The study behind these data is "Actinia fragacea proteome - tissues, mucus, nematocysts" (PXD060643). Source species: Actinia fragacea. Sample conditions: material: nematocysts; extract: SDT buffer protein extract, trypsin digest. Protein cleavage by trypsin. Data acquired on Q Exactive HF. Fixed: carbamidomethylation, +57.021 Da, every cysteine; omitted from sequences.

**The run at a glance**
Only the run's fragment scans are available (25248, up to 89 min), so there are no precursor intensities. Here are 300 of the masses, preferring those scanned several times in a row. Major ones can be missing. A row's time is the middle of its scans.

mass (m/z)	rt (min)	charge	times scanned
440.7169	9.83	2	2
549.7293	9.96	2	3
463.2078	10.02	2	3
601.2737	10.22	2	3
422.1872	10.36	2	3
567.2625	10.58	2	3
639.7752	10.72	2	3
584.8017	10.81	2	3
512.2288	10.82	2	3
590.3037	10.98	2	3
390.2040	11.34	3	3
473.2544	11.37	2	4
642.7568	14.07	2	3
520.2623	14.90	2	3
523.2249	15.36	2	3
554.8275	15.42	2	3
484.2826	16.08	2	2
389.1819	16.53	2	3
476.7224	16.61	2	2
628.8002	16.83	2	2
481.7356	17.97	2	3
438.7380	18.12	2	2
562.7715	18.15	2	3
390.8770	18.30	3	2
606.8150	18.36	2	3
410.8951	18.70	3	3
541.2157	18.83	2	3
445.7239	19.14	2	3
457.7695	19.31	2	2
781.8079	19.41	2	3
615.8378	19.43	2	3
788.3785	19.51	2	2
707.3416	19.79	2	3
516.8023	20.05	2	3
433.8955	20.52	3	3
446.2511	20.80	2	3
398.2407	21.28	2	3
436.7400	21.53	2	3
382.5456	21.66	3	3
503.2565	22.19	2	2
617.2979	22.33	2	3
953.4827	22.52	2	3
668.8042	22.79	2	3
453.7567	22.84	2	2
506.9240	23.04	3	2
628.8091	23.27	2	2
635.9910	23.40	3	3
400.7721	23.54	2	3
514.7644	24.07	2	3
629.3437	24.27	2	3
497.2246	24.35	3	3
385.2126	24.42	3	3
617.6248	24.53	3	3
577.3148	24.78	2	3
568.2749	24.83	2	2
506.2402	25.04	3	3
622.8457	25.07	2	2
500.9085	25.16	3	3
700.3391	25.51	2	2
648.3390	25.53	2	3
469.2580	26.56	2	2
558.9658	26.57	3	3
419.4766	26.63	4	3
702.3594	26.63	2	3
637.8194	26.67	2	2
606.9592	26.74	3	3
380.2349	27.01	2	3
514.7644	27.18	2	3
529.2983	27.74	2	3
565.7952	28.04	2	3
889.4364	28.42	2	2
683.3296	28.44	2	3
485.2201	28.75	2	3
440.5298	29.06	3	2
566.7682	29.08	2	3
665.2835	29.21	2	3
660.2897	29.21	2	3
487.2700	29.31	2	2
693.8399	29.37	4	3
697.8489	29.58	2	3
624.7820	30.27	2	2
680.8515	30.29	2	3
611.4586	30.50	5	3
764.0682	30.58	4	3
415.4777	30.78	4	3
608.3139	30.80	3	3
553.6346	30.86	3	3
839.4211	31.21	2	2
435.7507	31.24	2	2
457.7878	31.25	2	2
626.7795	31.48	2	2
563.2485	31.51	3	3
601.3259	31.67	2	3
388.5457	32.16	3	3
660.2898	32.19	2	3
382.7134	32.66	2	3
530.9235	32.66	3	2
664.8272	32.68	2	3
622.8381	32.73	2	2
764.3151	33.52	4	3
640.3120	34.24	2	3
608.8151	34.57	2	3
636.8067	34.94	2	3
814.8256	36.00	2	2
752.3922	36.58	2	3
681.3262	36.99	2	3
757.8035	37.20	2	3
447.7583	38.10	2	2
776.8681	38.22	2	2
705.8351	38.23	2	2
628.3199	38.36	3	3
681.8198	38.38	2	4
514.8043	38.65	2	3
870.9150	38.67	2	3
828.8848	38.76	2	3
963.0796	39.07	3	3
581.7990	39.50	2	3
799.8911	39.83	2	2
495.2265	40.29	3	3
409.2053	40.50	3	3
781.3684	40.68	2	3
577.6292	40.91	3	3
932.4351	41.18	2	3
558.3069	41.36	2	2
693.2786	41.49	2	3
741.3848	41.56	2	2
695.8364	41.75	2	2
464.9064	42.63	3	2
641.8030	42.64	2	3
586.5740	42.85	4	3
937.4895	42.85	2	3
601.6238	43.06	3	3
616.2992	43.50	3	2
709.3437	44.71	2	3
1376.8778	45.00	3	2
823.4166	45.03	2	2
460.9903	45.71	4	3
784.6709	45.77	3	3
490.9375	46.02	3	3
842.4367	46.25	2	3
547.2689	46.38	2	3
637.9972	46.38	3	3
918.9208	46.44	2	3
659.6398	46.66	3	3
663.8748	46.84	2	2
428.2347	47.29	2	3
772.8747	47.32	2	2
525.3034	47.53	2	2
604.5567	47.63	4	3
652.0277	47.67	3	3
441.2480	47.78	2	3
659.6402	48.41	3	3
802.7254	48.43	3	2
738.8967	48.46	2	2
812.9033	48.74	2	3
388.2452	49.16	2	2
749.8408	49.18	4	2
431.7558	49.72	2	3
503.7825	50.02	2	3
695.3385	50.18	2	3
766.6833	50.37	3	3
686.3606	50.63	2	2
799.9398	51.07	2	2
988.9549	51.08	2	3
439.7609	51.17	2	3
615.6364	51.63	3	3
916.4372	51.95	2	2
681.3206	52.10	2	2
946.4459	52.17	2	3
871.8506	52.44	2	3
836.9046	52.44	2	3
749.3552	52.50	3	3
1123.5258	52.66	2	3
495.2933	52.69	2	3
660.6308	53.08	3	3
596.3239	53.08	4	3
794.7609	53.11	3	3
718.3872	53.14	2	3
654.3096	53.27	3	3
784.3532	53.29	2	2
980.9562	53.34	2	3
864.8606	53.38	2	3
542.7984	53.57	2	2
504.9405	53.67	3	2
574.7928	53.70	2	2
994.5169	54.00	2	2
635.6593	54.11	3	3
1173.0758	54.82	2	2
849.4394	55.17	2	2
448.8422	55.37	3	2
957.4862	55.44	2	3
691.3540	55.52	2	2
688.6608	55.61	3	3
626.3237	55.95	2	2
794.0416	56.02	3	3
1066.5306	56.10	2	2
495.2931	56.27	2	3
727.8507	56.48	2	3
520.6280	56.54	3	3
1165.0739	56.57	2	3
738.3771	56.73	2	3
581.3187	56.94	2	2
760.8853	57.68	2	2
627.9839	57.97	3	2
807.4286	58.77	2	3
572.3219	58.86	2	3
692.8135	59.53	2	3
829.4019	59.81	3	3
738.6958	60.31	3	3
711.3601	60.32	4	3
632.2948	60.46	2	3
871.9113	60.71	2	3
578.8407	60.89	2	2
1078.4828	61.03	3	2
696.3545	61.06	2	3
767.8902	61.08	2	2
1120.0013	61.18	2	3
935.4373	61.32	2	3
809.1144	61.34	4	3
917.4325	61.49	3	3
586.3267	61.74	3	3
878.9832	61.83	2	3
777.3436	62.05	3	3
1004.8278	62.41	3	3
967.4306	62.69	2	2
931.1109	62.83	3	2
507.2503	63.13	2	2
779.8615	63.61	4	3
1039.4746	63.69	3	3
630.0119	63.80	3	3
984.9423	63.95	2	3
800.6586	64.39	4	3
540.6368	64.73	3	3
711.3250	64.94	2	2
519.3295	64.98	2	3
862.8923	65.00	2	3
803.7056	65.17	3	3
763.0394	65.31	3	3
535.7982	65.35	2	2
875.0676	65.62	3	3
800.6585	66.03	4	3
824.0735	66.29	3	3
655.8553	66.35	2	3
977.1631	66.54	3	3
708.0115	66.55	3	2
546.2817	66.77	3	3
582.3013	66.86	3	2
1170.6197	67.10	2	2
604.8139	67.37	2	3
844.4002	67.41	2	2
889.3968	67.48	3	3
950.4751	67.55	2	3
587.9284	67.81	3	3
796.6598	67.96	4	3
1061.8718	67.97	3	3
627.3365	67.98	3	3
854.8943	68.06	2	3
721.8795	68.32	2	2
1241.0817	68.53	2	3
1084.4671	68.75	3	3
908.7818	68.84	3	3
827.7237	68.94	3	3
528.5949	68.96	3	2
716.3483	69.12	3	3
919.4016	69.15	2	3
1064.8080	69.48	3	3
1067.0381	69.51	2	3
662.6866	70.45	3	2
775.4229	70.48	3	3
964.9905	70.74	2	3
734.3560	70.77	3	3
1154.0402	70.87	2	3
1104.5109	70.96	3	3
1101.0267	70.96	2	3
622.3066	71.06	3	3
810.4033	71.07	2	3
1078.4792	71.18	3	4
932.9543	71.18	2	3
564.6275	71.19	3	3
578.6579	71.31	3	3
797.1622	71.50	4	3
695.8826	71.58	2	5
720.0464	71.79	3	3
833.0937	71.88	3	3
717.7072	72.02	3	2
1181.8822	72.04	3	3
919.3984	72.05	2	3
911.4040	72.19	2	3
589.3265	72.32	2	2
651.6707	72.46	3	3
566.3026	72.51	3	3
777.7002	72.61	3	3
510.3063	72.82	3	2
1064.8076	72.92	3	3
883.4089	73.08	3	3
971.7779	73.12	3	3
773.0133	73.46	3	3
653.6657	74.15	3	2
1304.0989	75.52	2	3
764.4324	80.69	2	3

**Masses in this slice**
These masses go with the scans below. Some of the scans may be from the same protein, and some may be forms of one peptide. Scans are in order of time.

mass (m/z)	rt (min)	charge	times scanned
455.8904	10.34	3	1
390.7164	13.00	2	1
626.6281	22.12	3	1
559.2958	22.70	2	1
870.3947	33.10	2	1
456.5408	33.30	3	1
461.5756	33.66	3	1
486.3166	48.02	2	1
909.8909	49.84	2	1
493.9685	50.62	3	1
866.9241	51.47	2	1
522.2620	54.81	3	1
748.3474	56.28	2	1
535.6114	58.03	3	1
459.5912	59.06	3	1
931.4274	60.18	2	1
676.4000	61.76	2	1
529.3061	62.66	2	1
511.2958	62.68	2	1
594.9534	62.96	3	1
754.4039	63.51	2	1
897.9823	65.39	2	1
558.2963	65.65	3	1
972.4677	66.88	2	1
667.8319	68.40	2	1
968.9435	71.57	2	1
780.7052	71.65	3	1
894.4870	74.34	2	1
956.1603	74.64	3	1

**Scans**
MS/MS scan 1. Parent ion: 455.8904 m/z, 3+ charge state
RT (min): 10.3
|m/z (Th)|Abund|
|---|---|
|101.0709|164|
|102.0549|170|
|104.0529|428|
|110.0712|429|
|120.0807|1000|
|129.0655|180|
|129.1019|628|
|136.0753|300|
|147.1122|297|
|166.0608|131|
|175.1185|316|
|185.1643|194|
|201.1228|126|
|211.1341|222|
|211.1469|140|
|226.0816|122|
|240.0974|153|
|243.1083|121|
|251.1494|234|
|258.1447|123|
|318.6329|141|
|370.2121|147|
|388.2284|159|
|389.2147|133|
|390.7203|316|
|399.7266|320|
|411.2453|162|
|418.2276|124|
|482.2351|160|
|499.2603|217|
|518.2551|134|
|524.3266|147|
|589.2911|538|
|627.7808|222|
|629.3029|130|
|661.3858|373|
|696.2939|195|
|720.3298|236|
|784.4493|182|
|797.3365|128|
Assignment: KNQQFMAENQK
Estimated confidence: 99%
Source protein: Plasminogen receptor (KT)-like (LOC116303395, A0A6P8IP17, Actinia tenebrosa)
Ions assigned:
immonium Q: 101.0709
immonium E: 102.0549
immonium M: 104.0529
immonium F: 120.0807
y1-H2O: 129.1019
y1: 147.1122
y2-NH3: 258.1447
y3: 389.2147
b4-NH3: 482.2351
b4: 499.2603
y4: 518.2551
y5: 589.2911
b5-NH3: 629.3029
y6: 720.3298

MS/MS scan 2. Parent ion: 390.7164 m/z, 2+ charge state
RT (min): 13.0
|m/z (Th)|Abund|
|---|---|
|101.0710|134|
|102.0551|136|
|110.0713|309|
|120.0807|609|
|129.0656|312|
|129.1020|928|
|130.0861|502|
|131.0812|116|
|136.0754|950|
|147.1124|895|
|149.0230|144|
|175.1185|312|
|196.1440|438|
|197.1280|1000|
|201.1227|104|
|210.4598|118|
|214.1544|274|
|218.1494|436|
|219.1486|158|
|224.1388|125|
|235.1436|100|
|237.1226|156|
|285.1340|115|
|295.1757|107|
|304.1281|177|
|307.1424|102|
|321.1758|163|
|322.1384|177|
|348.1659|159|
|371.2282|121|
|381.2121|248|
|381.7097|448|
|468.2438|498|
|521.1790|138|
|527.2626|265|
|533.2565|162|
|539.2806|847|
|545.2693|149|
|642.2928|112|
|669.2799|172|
Assignment: QIASYAK
Estimated confidence: 99%
Source protein: Unconventional myosin-Id-like (LOC116307808, A0A6P8J2Y0, Actinia tenebrosa)
Ions assigned:
a1: 101.0710
y1-H2O: 129.1020
y1-NH3: 130.0861
immonium Y: 136.0754
y1: 147.1124
y2-NH3: 201.1227
a2: 214.1544
y2: 218.1494
b2-H2O: 224.1388
b3-H2O: 295.1757
ASY-H2O internal: 304.1281
ASY internal: 322.1384
y3: 381.2121
precursor-H2O^2: 381.7097
y4: 468.2438
y5: 539.2806
b5-H2O: 545.2693

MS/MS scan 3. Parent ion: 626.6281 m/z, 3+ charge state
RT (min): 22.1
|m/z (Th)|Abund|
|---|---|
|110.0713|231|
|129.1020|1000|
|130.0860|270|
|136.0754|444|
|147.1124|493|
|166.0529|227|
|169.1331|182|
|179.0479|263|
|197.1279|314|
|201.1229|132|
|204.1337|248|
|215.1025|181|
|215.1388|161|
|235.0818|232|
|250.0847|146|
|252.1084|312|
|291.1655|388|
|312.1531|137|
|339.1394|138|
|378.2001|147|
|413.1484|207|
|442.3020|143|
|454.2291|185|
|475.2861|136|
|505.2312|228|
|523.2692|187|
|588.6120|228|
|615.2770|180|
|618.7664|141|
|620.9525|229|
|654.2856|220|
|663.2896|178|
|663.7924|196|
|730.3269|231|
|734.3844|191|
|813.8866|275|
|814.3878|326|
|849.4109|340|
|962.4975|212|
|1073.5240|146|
Assignment: NHNRPWCSTTAVYSGK
Estimated confidence: 90%
Source protein: Uncharacterized protein LOC116298000 (LOC116298000, A0A6P8IBK4, Actinia tenebrosa)
Ions assigned:
immonium H: 110.0713
y1-H2O: 129.1020
y1-NH3: 130.0860
immonium Y: 136.0754
y1: 147.1124
y2: 204.1337
b2-NH3: 235.0818
b2: 252.1084
y3: 291.1655
y4: 454.2291
y15^3: 588.6120
b10-H2O^2: 618.7664
precursor-NH3^3: 620.9525
b11-H2O^2: 654.2856
b11^2: 663.2896
b11^2 isotope: 663.7924
y14^2: 813.8866
y14^2 isotope: 814.3878

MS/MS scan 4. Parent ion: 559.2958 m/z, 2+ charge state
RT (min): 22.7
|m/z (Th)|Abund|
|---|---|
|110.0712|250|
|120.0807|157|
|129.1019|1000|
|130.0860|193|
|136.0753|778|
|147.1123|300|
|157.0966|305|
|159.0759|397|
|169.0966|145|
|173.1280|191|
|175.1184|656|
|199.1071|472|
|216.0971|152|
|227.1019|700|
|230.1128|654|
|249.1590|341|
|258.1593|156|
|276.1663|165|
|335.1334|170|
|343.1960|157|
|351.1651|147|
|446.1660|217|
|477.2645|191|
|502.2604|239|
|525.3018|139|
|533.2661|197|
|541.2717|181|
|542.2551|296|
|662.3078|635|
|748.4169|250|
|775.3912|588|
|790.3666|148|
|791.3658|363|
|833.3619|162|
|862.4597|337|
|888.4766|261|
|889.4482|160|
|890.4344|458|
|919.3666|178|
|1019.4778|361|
Assignment: no reliable match

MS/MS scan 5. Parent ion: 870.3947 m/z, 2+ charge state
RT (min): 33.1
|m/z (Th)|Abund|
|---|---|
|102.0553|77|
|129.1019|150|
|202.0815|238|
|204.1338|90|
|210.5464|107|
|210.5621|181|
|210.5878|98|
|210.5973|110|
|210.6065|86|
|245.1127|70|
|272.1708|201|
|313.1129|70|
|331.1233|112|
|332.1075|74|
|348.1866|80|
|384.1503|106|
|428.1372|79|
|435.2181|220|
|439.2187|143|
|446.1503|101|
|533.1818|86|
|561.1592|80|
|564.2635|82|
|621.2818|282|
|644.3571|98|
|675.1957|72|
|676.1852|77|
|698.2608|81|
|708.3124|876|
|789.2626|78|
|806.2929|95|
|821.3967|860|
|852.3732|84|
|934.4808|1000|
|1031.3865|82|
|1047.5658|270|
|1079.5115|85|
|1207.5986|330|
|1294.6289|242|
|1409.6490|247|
Assignment: NSEDSCIIISGESGSGK
Estimated confidence: 99%
Source protein: Unconventional myosin-Id-like (LOC116307808, A0A6P8J2Y0, Actinia tenebrosa)
Ions assigned:
immonium E: 102.0553
y1-H2O: 129.1019
b2: 202.0815
y2: 204.1338
b3-H2O: 313.1129
b3: 331.1233
SED internal: 332.1075
y4: 348.1866
b4-H2O: 428.1372
y5: 435.2181
b4: 446.1503
b5: 533.1818
y6: 564.2635
y7: 621.2818
b6-H2O: 675.1957
b6-NH3: 676.1852
y8: 708.3124
b7-NH3: 789.2626
b7: 806.2929
y9: 821.3967
y10: 934.4808
y11: 1047.5658
y12: 1207.5986
y13: 1294.6289
y14: 1409.6490

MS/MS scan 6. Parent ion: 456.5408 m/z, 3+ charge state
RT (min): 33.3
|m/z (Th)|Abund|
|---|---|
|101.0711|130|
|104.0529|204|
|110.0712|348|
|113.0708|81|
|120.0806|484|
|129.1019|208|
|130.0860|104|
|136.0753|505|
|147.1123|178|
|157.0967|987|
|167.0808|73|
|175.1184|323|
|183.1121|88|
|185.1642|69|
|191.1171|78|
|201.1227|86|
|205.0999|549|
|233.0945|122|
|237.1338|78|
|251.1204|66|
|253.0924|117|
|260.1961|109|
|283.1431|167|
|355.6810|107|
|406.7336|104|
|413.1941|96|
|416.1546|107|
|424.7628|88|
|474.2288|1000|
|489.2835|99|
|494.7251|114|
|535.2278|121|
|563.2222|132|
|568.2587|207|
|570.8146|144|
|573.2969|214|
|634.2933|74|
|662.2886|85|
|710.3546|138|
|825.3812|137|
Assignment: TMFYDHVPSDR
Estimated confidence: 99%
Source protein: Uncharacterized protein LOC116293809 (LOC116293809, A0A6P8HL71, Actinia tenebrosa)
Ions assigned:
immonium M: 104.0529
immonium H: 110.0712
immonium F: 120.0806
immonium Y: 136.0753
y1: 175.1184
a2: 205.0999
b2: 233.0945
HV internal: 237.1338
DH internal: 253.0924
y6^2: 355.6810
y7^2: 413.1941
YDH internal: 416.1546
y4: 474.2288
y8^2: 494.7251
FYDH internal: 563.2222
y9^2: 568.2587
y5: 573.2969
y6: 710.3546
y7: 825.3812

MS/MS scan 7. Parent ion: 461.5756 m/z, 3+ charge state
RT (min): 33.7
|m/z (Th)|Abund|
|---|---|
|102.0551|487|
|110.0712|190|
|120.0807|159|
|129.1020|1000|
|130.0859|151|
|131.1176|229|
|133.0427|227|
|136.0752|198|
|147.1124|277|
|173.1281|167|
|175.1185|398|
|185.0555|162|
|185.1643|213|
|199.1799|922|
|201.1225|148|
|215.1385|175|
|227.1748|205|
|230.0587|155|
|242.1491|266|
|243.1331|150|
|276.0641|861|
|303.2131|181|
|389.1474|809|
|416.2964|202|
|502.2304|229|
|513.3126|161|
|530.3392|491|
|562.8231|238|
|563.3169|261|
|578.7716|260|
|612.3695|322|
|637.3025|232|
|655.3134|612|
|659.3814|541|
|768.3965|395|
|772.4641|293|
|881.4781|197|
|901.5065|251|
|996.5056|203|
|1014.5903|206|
Assignment: IICDLIEQNHK
Estimated confidence: 99%
Source protein: Unconventional myosin-Id-like (LOC116307808, A0A6P8J2Y0, Actinia tenebrosa)
Ions assigned:
immonium E: 102.0551
immonium H: 110.0712
y1-H2O: 129.1020
y1-NH3: 130.0859
immonium C(cam): 133.0427
y1: 147.1124
a2: 199.1799
b2: 227.1748
ICD internal: 389.1474
b4: 502.2304
y9^2: 578.7716
y5-H2O: 637.3025
y5: 655.3134
y6: 768.3965
y7: 881.4781
y8: 996.5056
Probable second peptide in the scan: KLQLEIENLKR, charge 3, m/z 461.95; its peaks: y1 175.1185, y2 303.2131, y3 416.2964, y4 530.3392, b5 612.3695, y5 659.3814, y6 772.4641, y7 901.5065, y8 1014.5903

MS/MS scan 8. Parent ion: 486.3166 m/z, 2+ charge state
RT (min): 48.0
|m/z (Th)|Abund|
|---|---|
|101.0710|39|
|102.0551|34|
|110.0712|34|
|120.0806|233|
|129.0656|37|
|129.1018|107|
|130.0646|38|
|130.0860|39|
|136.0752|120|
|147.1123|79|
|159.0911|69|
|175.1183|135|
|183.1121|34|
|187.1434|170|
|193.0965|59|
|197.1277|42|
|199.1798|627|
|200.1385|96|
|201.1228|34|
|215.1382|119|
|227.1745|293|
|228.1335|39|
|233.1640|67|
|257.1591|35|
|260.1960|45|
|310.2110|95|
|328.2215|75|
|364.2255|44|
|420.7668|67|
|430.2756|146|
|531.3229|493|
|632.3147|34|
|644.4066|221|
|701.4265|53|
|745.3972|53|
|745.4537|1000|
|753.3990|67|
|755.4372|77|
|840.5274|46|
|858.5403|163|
Assignment: ILTITGVVR
Estimated confidence: 99%
Source protein: a variant or close relative of receptor protein-tyrosine kinase (LOC116287949, A0A6P8H4Q2, Actinia tenebrosa)
Ions assigned:
y1: 175.1183
LT-CO internal: 187.1434
LT-H2O internal: 197.1277
a2: 199.1798
LT internal: 215.1382
b2: 227.1745
y2-NH3: 257.1591
b3-H2O: 310.2110
b3: 328.2215
y7-H2O^2: 364.2255
y8-H2O^2: 420.7668
y4: 430.2756
y5: 531.3229
y6: 644.4066
y7: 745.4537
y8-H2O: 840.5274
y8: 858.5403

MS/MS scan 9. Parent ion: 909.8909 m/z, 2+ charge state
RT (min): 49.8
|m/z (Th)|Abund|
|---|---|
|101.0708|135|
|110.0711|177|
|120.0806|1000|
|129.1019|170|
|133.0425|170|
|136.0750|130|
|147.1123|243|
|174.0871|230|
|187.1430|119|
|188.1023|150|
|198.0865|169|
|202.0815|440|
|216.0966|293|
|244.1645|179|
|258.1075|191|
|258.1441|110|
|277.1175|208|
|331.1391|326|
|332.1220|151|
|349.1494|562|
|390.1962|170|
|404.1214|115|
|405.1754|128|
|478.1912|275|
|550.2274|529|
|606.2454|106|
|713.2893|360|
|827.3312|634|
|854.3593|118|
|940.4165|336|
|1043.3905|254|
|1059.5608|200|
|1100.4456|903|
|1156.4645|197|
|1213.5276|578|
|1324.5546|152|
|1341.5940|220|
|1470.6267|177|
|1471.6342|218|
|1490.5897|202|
Assignment: NSFEQLCINYCNEK
Estimated confidence: 99%
Source protein: Unconventional myosin-Id-like (LOC116307808, A0A6P8J2Y0, Actinia tenebrosa)
Ions assigned:
immonium Q: 101.0708
immonium F: 120.0806
y1-H2O: 129.1019
immonium C(cam): 133.0425
immonium Y: 136.0750
y1: 147.1123
a2: 174.0871
b2: 202.0815
EQ internal: 258.1075
y2-H2O: 258.1441
FE internal: 277.1175
b3-H2O: 331.1391
b3-NH3: 332.1220
b3: 349.1494
y3: 390.1962
CNE internal: 404.1214
FEQ internal: 405.1754
b4: 478.1912
y4: 550.2274
b5: 606.2454
y5: 713.2893
y6: 827.3312
y7: 940.4165
y8: 1100.4456
y9: 1213.5276
y10-NH3: 1324.5546
y10: 1341.5940
y11: 1470.6267
y11 isotope: 1471.6342

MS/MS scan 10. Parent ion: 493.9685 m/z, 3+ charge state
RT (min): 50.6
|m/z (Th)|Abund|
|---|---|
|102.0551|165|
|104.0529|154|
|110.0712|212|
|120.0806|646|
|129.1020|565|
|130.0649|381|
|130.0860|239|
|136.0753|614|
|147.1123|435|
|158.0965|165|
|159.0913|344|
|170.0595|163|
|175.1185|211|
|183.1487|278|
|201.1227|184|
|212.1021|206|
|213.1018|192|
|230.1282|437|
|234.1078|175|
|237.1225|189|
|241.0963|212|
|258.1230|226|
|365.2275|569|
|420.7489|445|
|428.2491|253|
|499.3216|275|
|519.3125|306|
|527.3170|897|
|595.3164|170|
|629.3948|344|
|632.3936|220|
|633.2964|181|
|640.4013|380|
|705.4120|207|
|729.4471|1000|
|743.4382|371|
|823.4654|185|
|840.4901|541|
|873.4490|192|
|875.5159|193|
Assignment: KADLVLPNGLNVVK
Estimated confidence: 90%
Source protein: Glycogen [starch] synthase (LOC116286757, A0A6P8H1C4, Actinia tenebrosa)
Ions assigned:
y1-H2O: 129.1020
y1-NH3: 130.0860
y1: 147.1123
y8^2: 420.7489
b4: 428.2491
a5: 499.3216
b5: 527.3170
PNGLNV internal: 595.3164
y6: 629.3948
b6: 640.4013
y7: 743.4382
y8-NH3: 823.4654
y8: 840.4901

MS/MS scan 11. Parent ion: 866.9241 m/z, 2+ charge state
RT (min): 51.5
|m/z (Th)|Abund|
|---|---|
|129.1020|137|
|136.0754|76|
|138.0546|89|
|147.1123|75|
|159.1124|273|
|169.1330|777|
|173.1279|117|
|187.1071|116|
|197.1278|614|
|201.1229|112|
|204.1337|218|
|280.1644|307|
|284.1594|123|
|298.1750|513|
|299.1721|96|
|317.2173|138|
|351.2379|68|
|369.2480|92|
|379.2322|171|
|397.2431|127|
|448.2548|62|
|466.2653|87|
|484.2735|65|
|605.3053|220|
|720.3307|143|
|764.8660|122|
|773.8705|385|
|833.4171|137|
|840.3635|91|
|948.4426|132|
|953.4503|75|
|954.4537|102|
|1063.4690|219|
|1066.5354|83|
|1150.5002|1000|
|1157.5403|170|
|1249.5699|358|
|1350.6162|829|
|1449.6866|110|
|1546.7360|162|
Assignment: SVPVTVSDDLDCQLGK
Estimated confidence: 99%
Source protein: Unconventional myosin-Id-like (LOC116307808, A0A6P8J2Y0, Actinia tenebrosa)
Ions assigned:
y1-H2O: 129.1020
y1: 147.1123
a2: 159.1124
VP-CO internal: 169.1330
VT-CO internal: 173.1279
b2: 187.1071
VP internal: 197.1278
VT internal: 201.1229
y2: 204.1337
PVT-H2O internal: 280.1644
b3: 284.1594
PVT internal: 298.1750
QLG internal: 299.1721
y3: 317.2173
VPVT internal: 397.2431
b5-H2O: 466.2653
b5: 484.2735
y5: 605.3053
y6: 720.3307
y14-H2O^2: 764.8660
y14^2: 773.8705
y7: 833.4171
y8: 948.4426
y9: 1063.4690
y10: 1150.5002
y11: 1249.5699
y12: 1350.6162
y13: 1449.6866
y14: 1546.7360

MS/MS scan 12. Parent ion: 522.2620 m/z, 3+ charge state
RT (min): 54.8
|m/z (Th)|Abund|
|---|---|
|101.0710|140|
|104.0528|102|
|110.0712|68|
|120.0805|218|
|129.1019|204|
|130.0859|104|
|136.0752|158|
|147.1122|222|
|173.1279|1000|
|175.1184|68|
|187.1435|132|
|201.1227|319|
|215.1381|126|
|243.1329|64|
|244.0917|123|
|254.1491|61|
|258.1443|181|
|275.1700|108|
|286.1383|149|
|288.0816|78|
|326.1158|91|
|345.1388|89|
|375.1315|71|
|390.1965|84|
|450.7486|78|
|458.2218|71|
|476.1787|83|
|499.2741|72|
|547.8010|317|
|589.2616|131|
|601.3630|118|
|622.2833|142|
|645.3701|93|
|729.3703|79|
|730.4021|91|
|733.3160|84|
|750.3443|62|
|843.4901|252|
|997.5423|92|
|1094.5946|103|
Assignment: ITDQMLLQTMDQK
Estimated confidence: 99%
Source protein: Unconventional myosin-Id-like (LOC116307808, A0A6P8J2Y0, Actinia tenebrosa)
Ions assigned:
immonium Q: 101.0710
immonium M: 104.0528
y1-H2O: 129.1019
y1-NH3: 130.0859
y1: 147.1122
a2: 187.1435
b2: 215.1381
y2-NH3: 258.1443
y2: 275.1700
TDQ internal: 345.1388
DQM internal: 375.1315
y3: 390.1965
b4: 458.2218
TDQM internal: 476.1787
b5: 589.2616
y5: 622.2833
y6-NH3: 733.3160
y6: 750.3443

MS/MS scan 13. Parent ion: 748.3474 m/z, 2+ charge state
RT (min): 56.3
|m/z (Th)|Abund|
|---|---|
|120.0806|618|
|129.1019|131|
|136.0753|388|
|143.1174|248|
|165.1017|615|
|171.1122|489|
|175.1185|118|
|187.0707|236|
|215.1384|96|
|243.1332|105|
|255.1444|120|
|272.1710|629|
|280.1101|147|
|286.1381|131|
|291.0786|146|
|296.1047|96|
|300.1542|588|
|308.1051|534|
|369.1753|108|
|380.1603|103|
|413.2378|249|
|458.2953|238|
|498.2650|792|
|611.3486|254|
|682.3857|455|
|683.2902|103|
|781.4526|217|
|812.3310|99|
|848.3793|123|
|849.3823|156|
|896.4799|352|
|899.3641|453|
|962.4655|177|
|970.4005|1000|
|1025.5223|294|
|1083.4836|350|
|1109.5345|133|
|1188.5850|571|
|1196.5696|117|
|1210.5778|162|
Assignment: FCYEDVAIPEPR
Estimated confidence: 99%
Source protein: Probable quinone oxidoreductase (LOC116297740, A0A6P8HZU0, Actinia tenebrosa)
Ions assigned:
immonium F: 120.0806
immonium Y: 136.0753
VA-CO internal: 143.1174
VA internal: 171.1122
y1: 175.1185
y2-NH3: 255.1444
y2: 272.1710
a2: 280.1101
DVA internal: 286.1381
b2: 308.1051
y4: 498.2650
y5: 611.3486
y6: 682.3857
y7: 781.4526
y8: 896.4799
y9: 1025.5223
y10: 1188.5850

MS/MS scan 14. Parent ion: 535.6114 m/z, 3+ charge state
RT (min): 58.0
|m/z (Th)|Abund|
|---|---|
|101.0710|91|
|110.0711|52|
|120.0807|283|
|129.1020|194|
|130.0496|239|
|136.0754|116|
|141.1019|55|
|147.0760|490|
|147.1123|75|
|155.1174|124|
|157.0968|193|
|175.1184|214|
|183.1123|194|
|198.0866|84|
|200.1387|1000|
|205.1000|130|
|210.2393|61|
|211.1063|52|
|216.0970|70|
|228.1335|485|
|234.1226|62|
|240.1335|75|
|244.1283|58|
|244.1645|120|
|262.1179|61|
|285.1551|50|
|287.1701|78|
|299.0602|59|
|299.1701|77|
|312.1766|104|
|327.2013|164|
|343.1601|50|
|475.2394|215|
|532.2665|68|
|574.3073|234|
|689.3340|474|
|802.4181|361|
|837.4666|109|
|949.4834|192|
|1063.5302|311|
Assignment: NLASGVNFLDVYHR
Estimated confidence: 99%
Source protein: Probable quinone oxidoreductase (LOC116297740, A0A6P8HZU0, Actinia tenebrosa)
Ions assigned:
immonium H: 110.0711
immonium F: 120.0807
GV-CO internal: 129.1020
immonium Y: 136.0754
GV internal: 157.0968
y1: 175.1184
ASG-H2O internal: 198.0866
a2: 200.1387
b2-NH3: 211.1063
ASG internal: 216.0970
b2: 228.1335
NF-CO internal: 234.1226
SGV internal: 244.1283
NF internal: 262.1179
b3: 299.1701
y2: 312.1766
y3: 475.2394
y8^2: 532.2665
y4: 574.3073
y5: 689.3340
y6: 802.4181
y7: 949.4834
y8: 1063.5302

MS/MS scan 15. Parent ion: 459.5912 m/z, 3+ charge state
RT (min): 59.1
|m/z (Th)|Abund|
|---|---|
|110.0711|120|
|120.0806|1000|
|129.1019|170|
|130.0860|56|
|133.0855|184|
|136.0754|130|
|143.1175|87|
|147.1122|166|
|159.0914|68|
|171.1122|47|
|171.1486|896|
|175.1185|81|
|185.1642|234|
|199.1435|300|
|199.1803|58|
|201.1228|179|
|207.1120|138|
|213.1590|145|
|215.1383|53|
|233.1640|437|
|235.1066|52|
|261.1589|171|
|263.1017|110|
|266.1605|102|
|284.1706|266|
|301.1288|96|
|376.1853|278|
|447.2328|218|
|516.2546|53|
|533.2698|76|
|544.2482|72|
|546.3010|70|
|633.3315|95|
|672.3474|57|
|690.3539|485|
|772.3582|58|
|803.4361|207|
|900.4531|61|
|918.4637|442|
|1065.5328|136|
Assignment: VVLFDIGSVYHK
Estimated confidence: 99%
Source protein: Glycogen [starch] synthase (LOC116286757, A0A6P8H1C4, Actinia tenebrosa)
Ions assigned:
immonium H: 110.0711
immonium F: 120.0806
y1-H2O: 129.1019
y1-NH3: 130.0860
immonium Y: 136.0754
IG-CO internal: 143.1175
y1: 147.1122
IG internal: 171.1122
a2: 171.1486
VL-CO internal: 185.1642
b2: 199.1435
VL internal: 213.1590
LF-CO internal: 233.1640
FD-CO internal: 235.1066
LF internal: 261.1589
FD internal: 263.1017
y2-H2O: 266.1605
y2: 284.1706
YH internal: 301.1288
LFD internal: 376.1853
y3: 447.2328
y9^2: 533.2698
y4: 546.3010
y5: 633.3315
y6-H2O: 672.3474
y6: 690.3539
y7: 803.4361
y8-H2O: 900.4531
y8: 918.4637
y9: 1065.5328

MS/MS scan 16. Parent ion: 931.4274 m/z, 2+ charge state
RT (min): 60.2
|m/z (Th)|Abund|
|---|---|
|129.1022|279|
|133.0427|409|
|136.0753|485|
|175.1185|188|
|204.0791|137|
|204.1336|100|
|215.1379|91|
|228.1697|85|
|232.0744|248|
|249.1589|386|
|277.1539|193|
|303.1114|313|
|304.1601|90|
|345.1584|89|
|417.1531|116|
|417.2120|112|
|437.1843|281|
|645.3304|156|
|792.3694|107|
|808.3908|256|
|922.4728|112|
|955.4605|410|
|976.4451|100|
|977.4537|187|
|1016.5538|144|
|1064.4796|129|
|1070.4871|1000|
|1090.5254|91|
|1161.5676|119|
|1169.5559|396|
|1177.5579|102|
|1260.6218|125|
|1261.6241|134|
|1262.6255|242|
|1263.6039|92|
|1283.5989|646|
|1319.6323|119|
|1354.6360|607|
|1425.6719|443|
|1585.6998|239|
Assignment: YLCAANVDFYNNLER
Estimated confidence: 99%
Source protein: Glycogen [starch] synthase (LOC116286757, A0A6P8H1C4, Actinia tenebrosa)
Ions assigned:
immonium C(cam): 133.0427
immonium Y: 136.0753
y1: 175.1185
CA-CO internal: 204.0791
CA internal: 232.0744
a2: 249.1589
b2: 277.1539
CAA internal: 303.1114
y2: 304.1601
LCA internal: 345.1584
CAAN internal: 417.1531
b3: 437.1843
y5: 645.3304
b7: 792.3694
y6: 808.3908
y7: 955.4605
y8: 1070.4871
y9: 1169.5559
y10: 1283.5989
y11: 1354.6360
y12: 1425.6719
y13: 1585.6998

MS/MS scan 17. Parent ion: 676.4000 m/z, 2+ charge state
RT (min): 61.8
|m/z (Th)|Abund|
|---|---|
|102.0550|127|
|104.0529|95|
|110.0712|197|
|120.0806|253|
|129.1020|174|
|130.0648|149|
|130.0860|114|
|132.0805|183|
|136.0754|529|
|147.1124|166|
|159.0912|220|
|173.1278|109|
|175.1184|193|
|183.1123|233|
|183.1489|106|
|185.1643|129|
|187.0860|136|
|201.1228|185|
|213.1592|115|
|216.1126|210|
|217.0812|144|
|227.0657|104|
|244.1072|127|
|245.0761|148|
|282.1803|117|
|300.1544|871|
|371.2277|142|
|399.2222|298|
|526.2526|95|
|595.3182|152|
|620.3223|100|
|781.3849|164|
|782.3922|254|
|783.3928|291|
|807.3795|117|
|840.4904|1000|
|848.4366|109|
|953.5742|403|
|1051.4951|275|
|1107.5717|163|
Against scan 10, this peptide measures about 128.10 Da lighter. The peaks in common include scan 10's y1 and y8. Shifted by that mass: that scan's b4 to 300.1544 (b3 here), b5 to 399.2222 (b4 here).
Assignment: ADLVLPNGLNVVK
Estimated confidence: 90%
Source protein: Glycogen [starch] synthase (LOC116286757, A0A6P8H1C4, Actinia tenebrosa)
Ions assigned:
y1-H2O: 129.1020
y1-NH3: 130.0860
y1: 147.1124
b3: 300.1544
a4: 371.2277
b4: 399.2222
PNGLNV internal: 595.3182
y8: 840.4904
y9: 953.5742

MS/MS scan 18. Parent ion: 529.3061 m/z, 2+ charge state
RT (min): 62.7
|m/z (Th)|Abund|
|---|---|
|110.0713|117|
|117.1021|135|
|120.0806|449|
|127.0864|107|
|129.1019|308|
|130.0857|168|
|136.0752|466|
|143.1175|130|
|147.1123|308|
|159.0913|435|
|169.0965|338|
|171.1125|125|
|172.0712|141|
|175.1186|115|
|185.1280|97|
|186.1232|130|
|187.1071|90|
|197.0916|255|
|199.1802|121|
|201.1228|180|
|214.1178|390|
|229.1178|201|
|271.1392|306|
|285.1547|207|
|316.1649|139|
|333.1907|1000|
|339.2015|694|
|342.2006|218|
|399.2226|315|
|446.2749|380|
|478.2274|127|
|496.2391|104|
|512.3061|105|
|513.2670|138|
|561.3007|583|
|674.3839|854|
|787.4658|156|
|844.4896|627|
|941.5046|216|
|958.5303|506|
Assignment: VNGLIDIWK
Estimated confidence: 99%
Source protein: Uncharacterized protein LOC116286348 (LOC116286348, A0A6P8GZY4, Actinia tenebrosa)
Ions assigned:
y1-H2O: 129.1019
y1-NH3: 130.0857
GL-CO internal: 143.1175
y1: 147.1123
immonium W: 159.0913
GL internal: 171.1125
NG internal: 172.0712
a2: 186.1232
b2-NH3: 197.0916
ID-CO internal: 201.1228
b2: 214.1178
ID internal: 229.1178
b3: 271.1392
NGL internal: 285.1547
y2-NH3: 316.1649
y2: 333.1907
LID internal: 342.2006
GLID internal: 399.2226
y3: 446.2749
y4: 561.3007
y5: 674.3839
y6: 787.4658
y7: 844.4896
y8-NH3: 941.5046
y8: 958.5303

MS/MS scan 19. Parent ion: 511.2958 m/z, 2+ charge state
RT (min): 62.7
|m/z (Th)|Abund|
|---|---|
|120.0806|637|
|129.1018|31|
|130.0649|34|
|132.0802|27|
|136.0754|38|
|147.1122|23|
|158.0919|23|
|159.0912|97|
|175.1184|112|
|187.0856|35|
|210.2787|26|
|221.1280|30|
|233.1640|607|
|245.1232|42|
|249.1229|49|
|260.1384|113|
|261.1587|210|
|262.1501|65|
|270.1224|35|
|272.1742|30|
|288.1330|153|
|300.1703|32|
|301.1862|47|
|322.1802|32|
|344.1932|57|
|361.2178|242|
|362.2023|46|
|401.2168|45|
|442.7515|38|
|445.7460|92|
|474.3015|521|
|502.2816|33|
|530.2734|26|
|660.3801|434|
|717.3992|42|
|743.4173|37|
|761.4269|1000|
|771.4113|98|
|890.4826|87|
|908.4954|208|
Assignment: LFTWIVSR
Estimated confidence: 99%
Source protein: Unconventional myosin-Id-like (LOC116307808, A0A6P8J2Y0, Actinia tenebrosa)
Ions assigned:
immonium F: 120.0806
y1-NH3: 158.0919
immonium W: 159.0912
y1: 175.1184
FT-CO internal: 221.1280
a2: 233.1640
y2-NH3: 245.1232
FT internal: 249.1229
TW-CO internal: 260.1384
b2: 261.1587
y2: 262.1501
TW-H2O internal: 270.1224
WI-CO internal: 272.1742
TW internal: 288.1330
WI internal: 300.1703
y5-NH3^2: 322.1802
b3-H2O: 344.1932
y3: 361.2178
b3: 362.2023
TWI internal: 401.2168
y7-H2O^2: 445.7460
y4: 474.3015
b4-H2O: 530.2734
y5: 660.3801
y6-H2O: 743.4173
y6: 761.4269
y7-H2O: 890.4826
y7: 908.4954

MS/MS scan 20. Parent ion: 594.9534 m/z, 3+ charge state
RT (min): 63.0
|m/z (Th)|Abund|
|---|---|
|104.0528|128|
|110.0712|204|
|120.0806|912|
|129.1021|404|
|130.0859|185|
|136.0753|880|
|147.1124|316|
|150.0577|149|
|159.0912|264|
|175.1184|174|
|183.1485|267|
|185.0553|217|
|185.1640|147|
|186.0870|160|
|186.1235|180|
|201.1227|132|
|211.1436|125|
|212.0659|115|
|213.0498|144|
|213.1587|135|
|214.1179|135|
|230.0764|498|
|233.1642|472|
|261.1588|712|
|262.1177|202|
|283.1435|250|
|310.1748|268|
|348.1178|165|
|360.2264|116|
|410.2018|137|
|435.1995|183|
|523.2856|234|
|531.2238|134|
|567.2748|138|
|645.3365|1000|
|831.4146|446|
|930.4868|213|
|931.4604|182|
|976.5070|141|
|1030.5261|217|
Assignment: no reliable match

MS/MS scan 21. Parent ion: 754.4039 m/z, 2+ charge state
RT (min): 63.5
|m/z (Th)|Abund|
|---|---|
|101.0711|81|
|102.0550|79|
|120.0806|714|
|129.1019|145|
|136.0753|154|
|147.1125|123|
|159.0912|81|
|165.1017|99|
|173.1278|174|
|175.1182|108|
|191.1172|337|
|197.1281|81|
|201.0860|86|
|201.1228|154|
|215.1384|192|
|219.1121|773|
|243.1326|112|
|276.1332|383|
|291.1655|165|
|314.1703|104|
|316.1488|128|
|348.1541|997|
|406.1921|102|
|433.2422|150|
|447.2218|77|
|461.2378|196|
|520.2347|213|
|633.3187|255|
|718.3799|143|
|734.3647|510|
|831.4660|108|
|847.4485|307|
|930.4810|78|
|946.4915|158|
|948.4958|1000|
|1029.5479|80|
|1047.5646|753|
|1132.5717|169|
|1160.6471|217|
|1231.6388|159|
Assignment: FAEIVTLTLNDGSK
Estimated confidence: 99%
Source protein: Vacuolar proton pump subunit B (LOC116297210, A0A6P8I146, Actinia tenebrosa)
Ions assigned:
immonium E: 102.0550
immonium F: 120.0806
y1-H2O: 129.1019
y1: 147.1125
VT-CO internal: 173.1278
a2: 191.1172
TL-H2O internal: 197.1281
AE internal: 201.0860
VT internal: 201.1228
TL internal: 215.1384
b2: 219.1121
EI internal: 243.1326
y3: 291.1655
AEI internal: 314.1703
b3: 348.1541
y4: 406.1921
a4: 433.2422
b4: 461.2378
y5: 520.2347
y6: 633.3187
y7: 734.3647
y8: 847.4485
y9-H2O: 930.4810
y9: 948.4958
y10-H2O: 1029.5479
y10: 1047.5646
y11: 1160.6471

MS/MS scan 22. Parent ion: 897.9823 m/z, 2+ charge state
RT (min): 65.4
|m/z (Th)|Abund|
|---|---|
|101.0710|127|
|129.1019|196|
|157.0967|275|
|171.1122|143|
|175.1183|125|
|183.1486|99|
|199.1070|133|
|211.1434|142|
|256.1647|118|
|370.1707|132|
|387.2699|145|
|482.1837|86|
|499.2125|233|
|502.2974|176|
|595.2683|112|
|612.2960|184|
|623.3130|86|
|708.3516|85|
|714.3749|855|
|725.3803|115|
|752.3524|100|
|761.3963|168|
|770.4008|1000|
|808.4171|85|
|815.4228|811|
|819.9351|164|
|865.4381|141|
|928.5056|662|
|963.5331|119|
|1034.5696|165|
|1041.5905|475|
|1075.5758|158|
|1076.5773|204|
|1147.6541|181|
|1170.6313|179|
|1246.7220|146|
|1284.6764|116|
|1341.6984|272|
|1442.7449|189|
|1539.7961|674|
Assignment: GVVPTGNELLTPDDIVR
Estimated confidence: 99%
Source protein: Glycogen [starch] synthase (LOC116286757, A0A6P8H1C4, Actinia tenebrosa)
Ions assigned:
a2: 129.1019
b2: 157.0967
PT-CO internal: 171.1122
y1: 175.1183
PT internal: 199.1070
b3: 256.1647
PTGN internal: 370.1707
y3: 387.2699
PTGNE internal: 499.2125
y4: 502.2974
PTGNEL internal: 612.2960
y6: 714.3749
y14-H2O^2: 761.3963
y14^2: 770.4008
y7: 815.4228
y15^2: 819.9351
y8: 928.5056
y9: 1041.5905
y10: 1170.6313
y11: 1284.6764
y12: 1341.6984
y13: 1442.7449
y14: 1539.7961
Probable second peptide in the scan: EKTGGTLEDQVIQTNPILEAYGNAK, charge 3, m/z 897.12; its peaks: y6 623.3130, y7 752.3524, y8 865.4381, y10 1075.5758

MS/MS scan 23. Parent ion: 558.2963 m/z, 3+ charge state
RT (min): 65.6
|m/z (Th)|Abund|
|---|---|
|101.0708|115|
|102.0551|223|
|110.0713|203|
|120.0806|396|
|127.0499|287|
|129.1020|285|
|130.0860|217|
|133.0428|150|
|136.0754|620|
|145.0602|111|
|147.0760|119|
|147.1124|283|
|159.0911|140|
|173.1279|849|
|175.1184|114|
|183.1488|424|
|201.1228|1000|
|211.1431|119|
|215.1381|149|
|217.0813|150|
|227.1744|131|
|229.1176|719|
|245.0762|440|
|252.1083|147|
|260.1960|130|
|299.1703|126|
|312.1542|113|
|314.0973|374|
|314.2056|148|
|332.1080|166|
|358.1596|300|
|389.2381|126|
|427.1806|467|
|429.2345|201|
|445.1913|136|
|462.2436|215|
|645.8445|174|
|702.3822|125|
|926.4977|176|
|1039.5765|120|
Assignment: GDPIGGHIFNYLLEK
Estimated confidence: 90%
Source protein: Unconventional myosin-Id-like (LOC116307808, A0A6P8J2Y0, Actinia tenebrosa)
Ions assigned:
immonium E: 102.0551
immonium H: 110.0713
immonium F: 120.0806
y1-H2O: 129.1020
y1-NH3: 130.0860
immonium Y: 136.0754
a2: 145.0602
y1: 147.1124
GGH internal: 252.1083
y3: 389.2381
PIGGH internal: 462.2436
y11^2: 645.8445
y12^2: 702.3822
y7: 926.4977
y8: 1039.5765

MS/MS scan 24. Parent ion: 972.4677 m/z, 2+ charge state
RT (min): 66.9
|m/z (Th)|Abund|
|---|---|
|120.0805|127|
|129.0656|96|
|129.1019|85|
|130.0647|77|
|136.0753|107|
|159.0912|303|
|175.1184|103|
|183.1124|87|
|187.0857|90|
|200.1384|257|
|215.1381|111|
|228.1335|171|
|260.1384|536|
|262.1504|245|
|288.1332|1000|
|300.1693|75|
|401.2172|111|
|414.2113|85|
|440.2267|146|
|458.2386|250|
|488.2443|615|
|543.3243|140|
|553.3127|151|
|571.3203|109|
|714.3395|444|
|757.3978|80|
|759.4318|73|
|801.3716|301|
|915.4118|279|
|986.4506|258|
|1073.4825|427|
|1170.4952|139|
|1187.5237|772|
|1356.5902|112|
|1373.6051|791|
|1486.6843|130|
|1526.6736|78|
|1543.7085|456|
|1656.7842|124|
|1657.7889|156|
Assignment: TWLGLWNSANSPEPESR
Estimated confidence: 99%
Source protein: Arf-GAP domain and FG repeat-containing protein 1-like (LOC116303489, A0A6P8IRM5, Actinia tenebrosa)
Ions assigned:
immonium W: 159.0912
y1: 175.1184
a2: 260.1384
y2: 262.1504
b2: 288.1332
WL internal: 300.1693
b3: 401.2172
LWN internal: 414.2113
b4-H2O: 440.2267
b4: 458.2386
y4: 488.2443
a5: 543.3243
b5-H2O: 553.3127
b5: 571.3203
y6: 714.3395
b6: 757.3978
y7: 801.3716
y8: 915.4118
y9: 986.4506
y10: 1073.4825
y11-NH3: 1170.4952
y11: 1187.5237
y12: 1373.6051
y13: 1486.6843
y14-NH3: 1526.6736
y14: 1543.7085
y15: 1656.7842
y15 isotope: 1657.7889

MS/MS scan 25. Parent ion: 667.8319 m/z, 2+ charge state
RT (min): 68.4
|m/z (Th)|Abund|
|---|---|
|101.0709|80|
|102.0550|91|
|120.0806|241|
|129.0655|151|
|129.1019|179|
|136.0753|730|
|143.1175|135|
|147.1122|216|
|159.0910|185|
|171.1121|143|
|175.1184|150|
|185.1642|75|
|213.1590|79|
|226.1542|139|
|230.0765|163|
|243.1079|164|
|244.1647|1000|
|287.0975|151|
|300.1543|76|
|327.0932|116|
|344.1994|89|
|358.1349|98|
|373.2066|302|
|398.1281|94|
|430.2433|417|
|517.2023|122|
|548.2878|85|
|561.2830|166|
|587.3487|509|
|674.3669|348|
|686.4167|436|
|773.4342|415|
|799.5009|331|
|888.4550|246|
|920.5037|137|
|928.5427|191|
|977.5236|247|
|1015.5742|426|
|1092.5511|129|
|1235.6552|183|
Assignment: AGNDGFVLMWPK
Estimated confidence: 99%
Source protein: Unconventional myosin-Id-like (LOC116307808, A0A6P8J2Y0, Actinia tenebrosa)
Ions assigned:
a2: 101.0709
immonium F: 120.0806
b2: 129.0655
y1-H2O: 129.1019
y1: 147.1122
immonium W: 159.0910
VL-CO internal: 185.1642
VL internal: 213.1590
y2-H2O: 226.1542
ND internal: 230.0765
b3: 243.1079
y2: 244.1647
GND internal: 287.0975
VLM internal: 344.1994
b4: 358.1349
b5-NH3: 398.1281
y3: 430.2433
y4: 561.2830
y5: 674.3669
y6: 773.4342
y7: 920.5037
y8: 977.5236
y9: 1092.5511

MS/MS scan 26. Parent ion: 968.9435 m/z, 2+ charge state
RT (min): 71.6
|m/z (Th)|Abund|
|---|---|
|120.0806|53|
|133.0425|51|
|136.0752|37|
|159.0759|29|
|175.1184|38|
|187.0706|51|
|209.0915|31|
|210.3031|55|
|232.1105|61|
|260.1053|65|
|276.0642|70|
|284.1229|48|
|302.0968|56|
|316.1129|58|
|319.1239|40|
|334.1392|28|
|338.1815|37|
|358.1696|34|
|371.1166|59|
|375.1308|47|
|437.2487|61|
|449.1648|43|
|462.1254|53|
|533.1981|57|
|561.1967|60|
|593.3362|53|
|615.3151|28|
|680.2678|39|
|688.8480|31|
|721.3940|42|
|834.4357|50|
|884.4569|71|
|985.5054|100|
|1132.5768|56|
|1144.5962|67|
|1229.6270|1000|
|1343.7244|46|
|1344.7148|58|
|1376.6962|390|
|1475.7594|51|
Assignment: GEDCVFPFTYQGVVYR
Estimated confidence: 90%
Source protein: Uncharacterized protein LOC116298000 (LOC116298000, A0A6P8IBK4, Actinia tenebrosa)
Ions assigned:
immonium F: 120.0806
immonium C(cam): 133.0425
immonium Y: 136.0752
a2: 159.0759
y1: 175.1184
b2: 187.0706
CV-CO internal: 232.1105
CV internal: 260.1053
DC internal: 276.0642
b3: 302.0968
y2: 338.1815
DCV internal: 375.1308
y3: 437.2487
b4: 462.1254
a5: 533.1981
b5: 561.1967
y5: 593.3362
y10^2: 615.3151
y11^2: 688.8480
y6: 721.3940
y7: 884.4569
y8: 985.5054
y9: 1132.5768
y10: 1229.6270
y11: 1376.6962
y12: 1475.7594

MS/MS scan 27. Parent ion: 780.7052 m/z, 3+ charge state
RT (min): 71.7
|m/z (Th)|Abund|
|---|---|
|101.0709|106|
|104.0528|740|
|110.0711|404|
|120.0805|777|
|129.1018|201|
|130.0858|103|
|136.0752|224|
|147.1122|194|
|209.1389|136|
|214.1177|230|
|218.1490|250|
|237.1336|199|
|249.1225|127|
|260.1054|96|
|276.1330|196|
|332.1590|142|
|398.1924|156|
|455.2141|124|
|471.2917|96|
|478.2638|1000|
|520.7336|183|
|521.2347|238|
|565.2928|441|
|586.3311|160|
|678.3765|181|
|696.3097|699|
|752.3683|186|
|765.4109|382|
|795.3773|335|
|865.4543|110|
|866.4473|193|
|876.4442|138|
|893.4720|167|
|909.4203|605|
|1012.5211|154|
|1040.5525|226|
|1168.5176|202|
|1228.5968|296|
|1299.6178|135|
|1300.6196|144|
Assignment: not identified

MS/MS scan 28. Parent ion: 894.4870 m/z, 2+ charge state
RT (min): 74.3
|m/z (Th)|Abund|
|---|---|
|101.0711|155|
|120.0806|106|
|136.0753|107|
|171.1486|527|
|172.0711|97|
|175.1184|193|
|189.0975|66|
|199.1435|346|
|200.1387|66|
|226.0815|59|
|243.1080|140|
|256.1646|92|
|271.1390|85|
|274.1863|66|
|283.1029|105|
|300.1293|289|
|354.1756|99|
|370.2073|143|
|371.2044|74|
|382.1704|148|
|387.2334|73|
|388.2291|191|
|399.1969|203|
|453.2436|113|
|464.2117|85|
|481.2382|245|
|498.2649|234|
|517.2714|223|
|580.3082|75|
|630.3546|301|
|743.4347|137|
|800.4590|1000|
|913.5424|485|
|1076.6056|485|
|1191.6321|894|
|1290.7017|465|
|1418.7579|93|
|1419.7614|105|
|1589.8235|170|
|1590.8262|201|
Assignment: VVGNQVDYLGLLENVR
Estimated confidence: 99%
Source protein: Unconventional myosin-Id-like (LOC116307808, A0A6P8J2Y0, Actinia tenebrosa)
Ions assigned:
immonium Q: 101.0711
immonium Y: 136.0753
a2: 171.1486
GN internal: 172.0711
y1: 175.1184
b2: 199.1435
NQ internal: 243.1080
b3: 256.1646
VGN internal: 271.1390
y2: 274.1863
GNQ internal: 300.1293
b4: 370.2073
y3-NH3: 371.2044
y3: 388.2291
VGNQ internal: 399.1969
b5-NH3: 481.2382
b5: 498.2649
y4: 517.2714
b6-NH3: 580.3082
y5: 630.3546
y6: 743.4347
y7: 800.4590
y8: 913.5424
y9: 1076.6056
y10: 1191.6321
y11: 1290.7017
y12: 1418.7579
y12 isotope: 1419.7614
y14: 1589.8235
y14 isotope: 1590.8262

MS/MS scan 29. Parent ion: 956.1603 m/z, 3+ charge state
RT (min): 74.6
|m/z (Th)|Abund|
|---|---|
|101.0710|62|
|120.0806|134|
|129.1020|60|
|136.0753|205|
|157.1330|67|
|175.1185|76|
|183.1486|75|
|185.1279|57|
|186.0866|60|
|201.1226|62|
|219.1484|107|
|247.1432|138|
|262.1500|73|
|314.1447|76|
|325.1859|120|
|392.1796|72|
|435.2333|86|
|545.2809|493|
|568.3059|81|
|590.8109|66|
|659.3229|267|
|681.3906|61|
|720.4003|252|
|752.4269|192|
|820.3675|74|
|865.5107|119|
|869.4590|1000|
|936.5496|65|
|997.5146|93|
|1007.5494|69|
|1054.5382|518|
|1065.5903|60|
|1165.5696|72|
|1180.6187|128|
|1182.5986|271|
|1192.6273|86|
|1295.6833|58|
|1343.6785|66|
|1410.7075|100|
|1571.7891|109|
Assignment: AIDKGPAVLAEDYLDIQGQPINPWSR
Estimated confidence: 99%
Source protein: Vacuolar proton pump subunit B (LOC116297210, A0A6P8I146, Actinia tenebrosa)
Ions assigned:
immonium Q: 101.0710
immonium Y: 136.0753
a2: 157.1330
y1: 175.1185
b2: 185.1279
QG internal: 186.0866
y2: 262.1500
QGQ internal: 314.1447
PIN internal: 325.1859
DYL internal: 392.1796
y7^2: 435.2333
y4: 545.2809
b12^2: 590.8109
y5: 659.3229
b8: 752.4269
b9: 865.5107
y7: 869.4590
b10: 936.5496
y8: 997.5146
y9: 1054.5382
b11: 1065.5903
y10-NH3: 1165.5696
b12: 1180.6187
y10: 1182.5986
y11: 1295.6833
b13: 1343.6785
y12: 1410.7075
b15: 1571.7891

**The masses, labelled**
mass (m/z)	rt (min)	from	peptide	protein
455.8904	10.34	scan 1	KNQQFMAENQK	Plasminogen receptor (KT)-like (A0A6P8IP17)
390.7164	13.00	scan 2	QIASYAK	Unconventional myosin-Id-like (A0A6P8J2Y0)
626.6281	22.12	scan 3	NHNRPWCSTTAVYSGK	Uncharacterized protein LOC116298000 (A0A6P8IBK4)
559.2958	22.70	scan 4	no label	-
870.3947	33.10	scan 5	NSEDSCIIISGESGSGK	Unconventional myosin-Id-like (A0A6P8J2Y0)
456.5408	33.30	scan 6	TMFYDHVPSDR	Uncharacterized protein LOC116293809 (A0A6P8HL71)
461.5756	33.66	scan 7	IICDLIEQNHK	Unconventional myosin-Id-like (A0A6P8J2Y0)
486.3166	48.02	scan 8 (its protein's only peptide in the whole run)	ILTITGVVR	a variant or close relative of receptor protein-tyrosine kinase (A0A6P8H4Q2) (rests on one peptide)
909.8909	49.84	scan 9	NSFEQLCINYCNEK	Unconventional myosin-Id-like (A0A6P8J2Y0)
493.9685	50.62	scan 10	KADLVLPNGLNVVK	Glycogen [starch] synthase (A0A6P8H1C4)
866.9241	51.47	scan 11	SVPVTVSDDLDCQLGK	Unconventional myosin-Id-like (A0A6P8J2Y0)
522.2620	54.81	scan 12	ITDQMLLQTMDQK	Unconventional myosin-Id-like (A0A6P8J2Y0)
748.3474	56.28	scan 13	FCYEDVAIPEPR	Probable quinone oxidoreductase (A0A6P8HZU0)
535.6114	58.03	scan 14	NLASGVNFLDVYHR	Probable quinone oxidoreductase (A0A6P8HZU0)
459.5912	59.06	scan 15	VVLFDIGSVYHK	Glycogen [starch] synthase (A0A6P8H1C4)
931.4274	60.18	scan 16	YLCAANVDFYNNLER	Glycogen [starch] synthase (A0A6P8H1C4)
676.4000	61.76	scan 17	ADLVLPNGLNVVK	Glycogen [starch] synthase (A0A6P8H1C4)
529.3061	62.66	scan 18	VNGLIDIWK	Uncharacterized protein LOC116286348 (A0A6P8GZY4)
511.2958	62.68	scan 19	LFTWIVSR	Unconventional myosin-Id-like (A0A6P8J2Y0)
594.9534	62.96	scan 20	no label	-
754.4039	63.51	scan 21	FAEIVTLTLNDGSK	Vacuolar proton pump subunit B (A0A6P8I146)
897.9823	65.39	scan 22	GVVPTGNELLTPDDIVR	Glycogen [starch] synthase (A0A6P8H1C4)
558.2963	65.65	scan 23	GDPIGGHIFNYLLEK	Unconventional myosin-Id-like (A0A6P8J2Y0)
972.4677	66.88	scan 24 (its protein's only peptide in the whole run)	TWLGLWNSANSPEPESR	Arf-GAP domain and FG repeat-containing protein 1-like (A0A6P8IRM5) (rests on one peptide)
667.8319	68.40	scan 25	AGNDGFVLMWPK	Unconventional myosin-Id-like (A0A6P8J2Y0)
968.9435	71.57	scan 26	GEDCVFPFTYQGVVYR	Uncharacterized protein LOC116298000 (A0A6P8IBK4)
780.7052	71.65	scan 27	no label	-
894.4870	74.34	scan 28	VVGNQVDYLGLLENVR	Unconventional myosin-Id-like (A0A6P8J2Y0)
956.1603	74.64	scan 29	AIDKGPAVLAEDYLDIQGQPINPWSR	Vacuolar proton pump subunit B (A0A6P8I146)

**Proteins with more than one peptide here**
- Scans 2, 5, 7, 9, 11, 12, 19, 23, 25 and 28: 10 peptides of Unconventional myosin-Id-like (LOC116307808, A0A6P8J2Y0, Actinia tenebrosa). These scans cover residues 92-108, 174-188, 353-360, 393-406, 440-450, 466-478, 605-620, 770-776, 950-965 and 986-997 of its 1005 residues.
- Scans 3 and 26: 2 peptides of Uncharacterized protein LOC116298000 (LOC116298000, A0A6P8IBK4, Actinia tenebrosa). These scans cover residues 52-67 and 101-116 of its 234 residues.
- Scans 10, 15, 16, 17 and 22: 5 peptides of Glycogen [starch] synthase (LOC116286757, A0A6P8H1C4, Actinia tenebrosa). These scans cover residues 104-115, 202-216, 263-276 and 401-417 of its 660 residues.
- Scans 13 and 14: 2 peptides of Probable quinone oxidoreductase (LOC116297740, A0A6P8HZU0, Actinia tenebrosa). These scans cover residues 46-57 and 65-78 of its 353 residues.
- Scans 21 and 29: 2 peptides of Vacuolar proton pump subunit B (LOC116297210, A0A6P8I146, Actinia tenebrosa). These scans cover residues 57-70 and 127-152 of its 499 residues.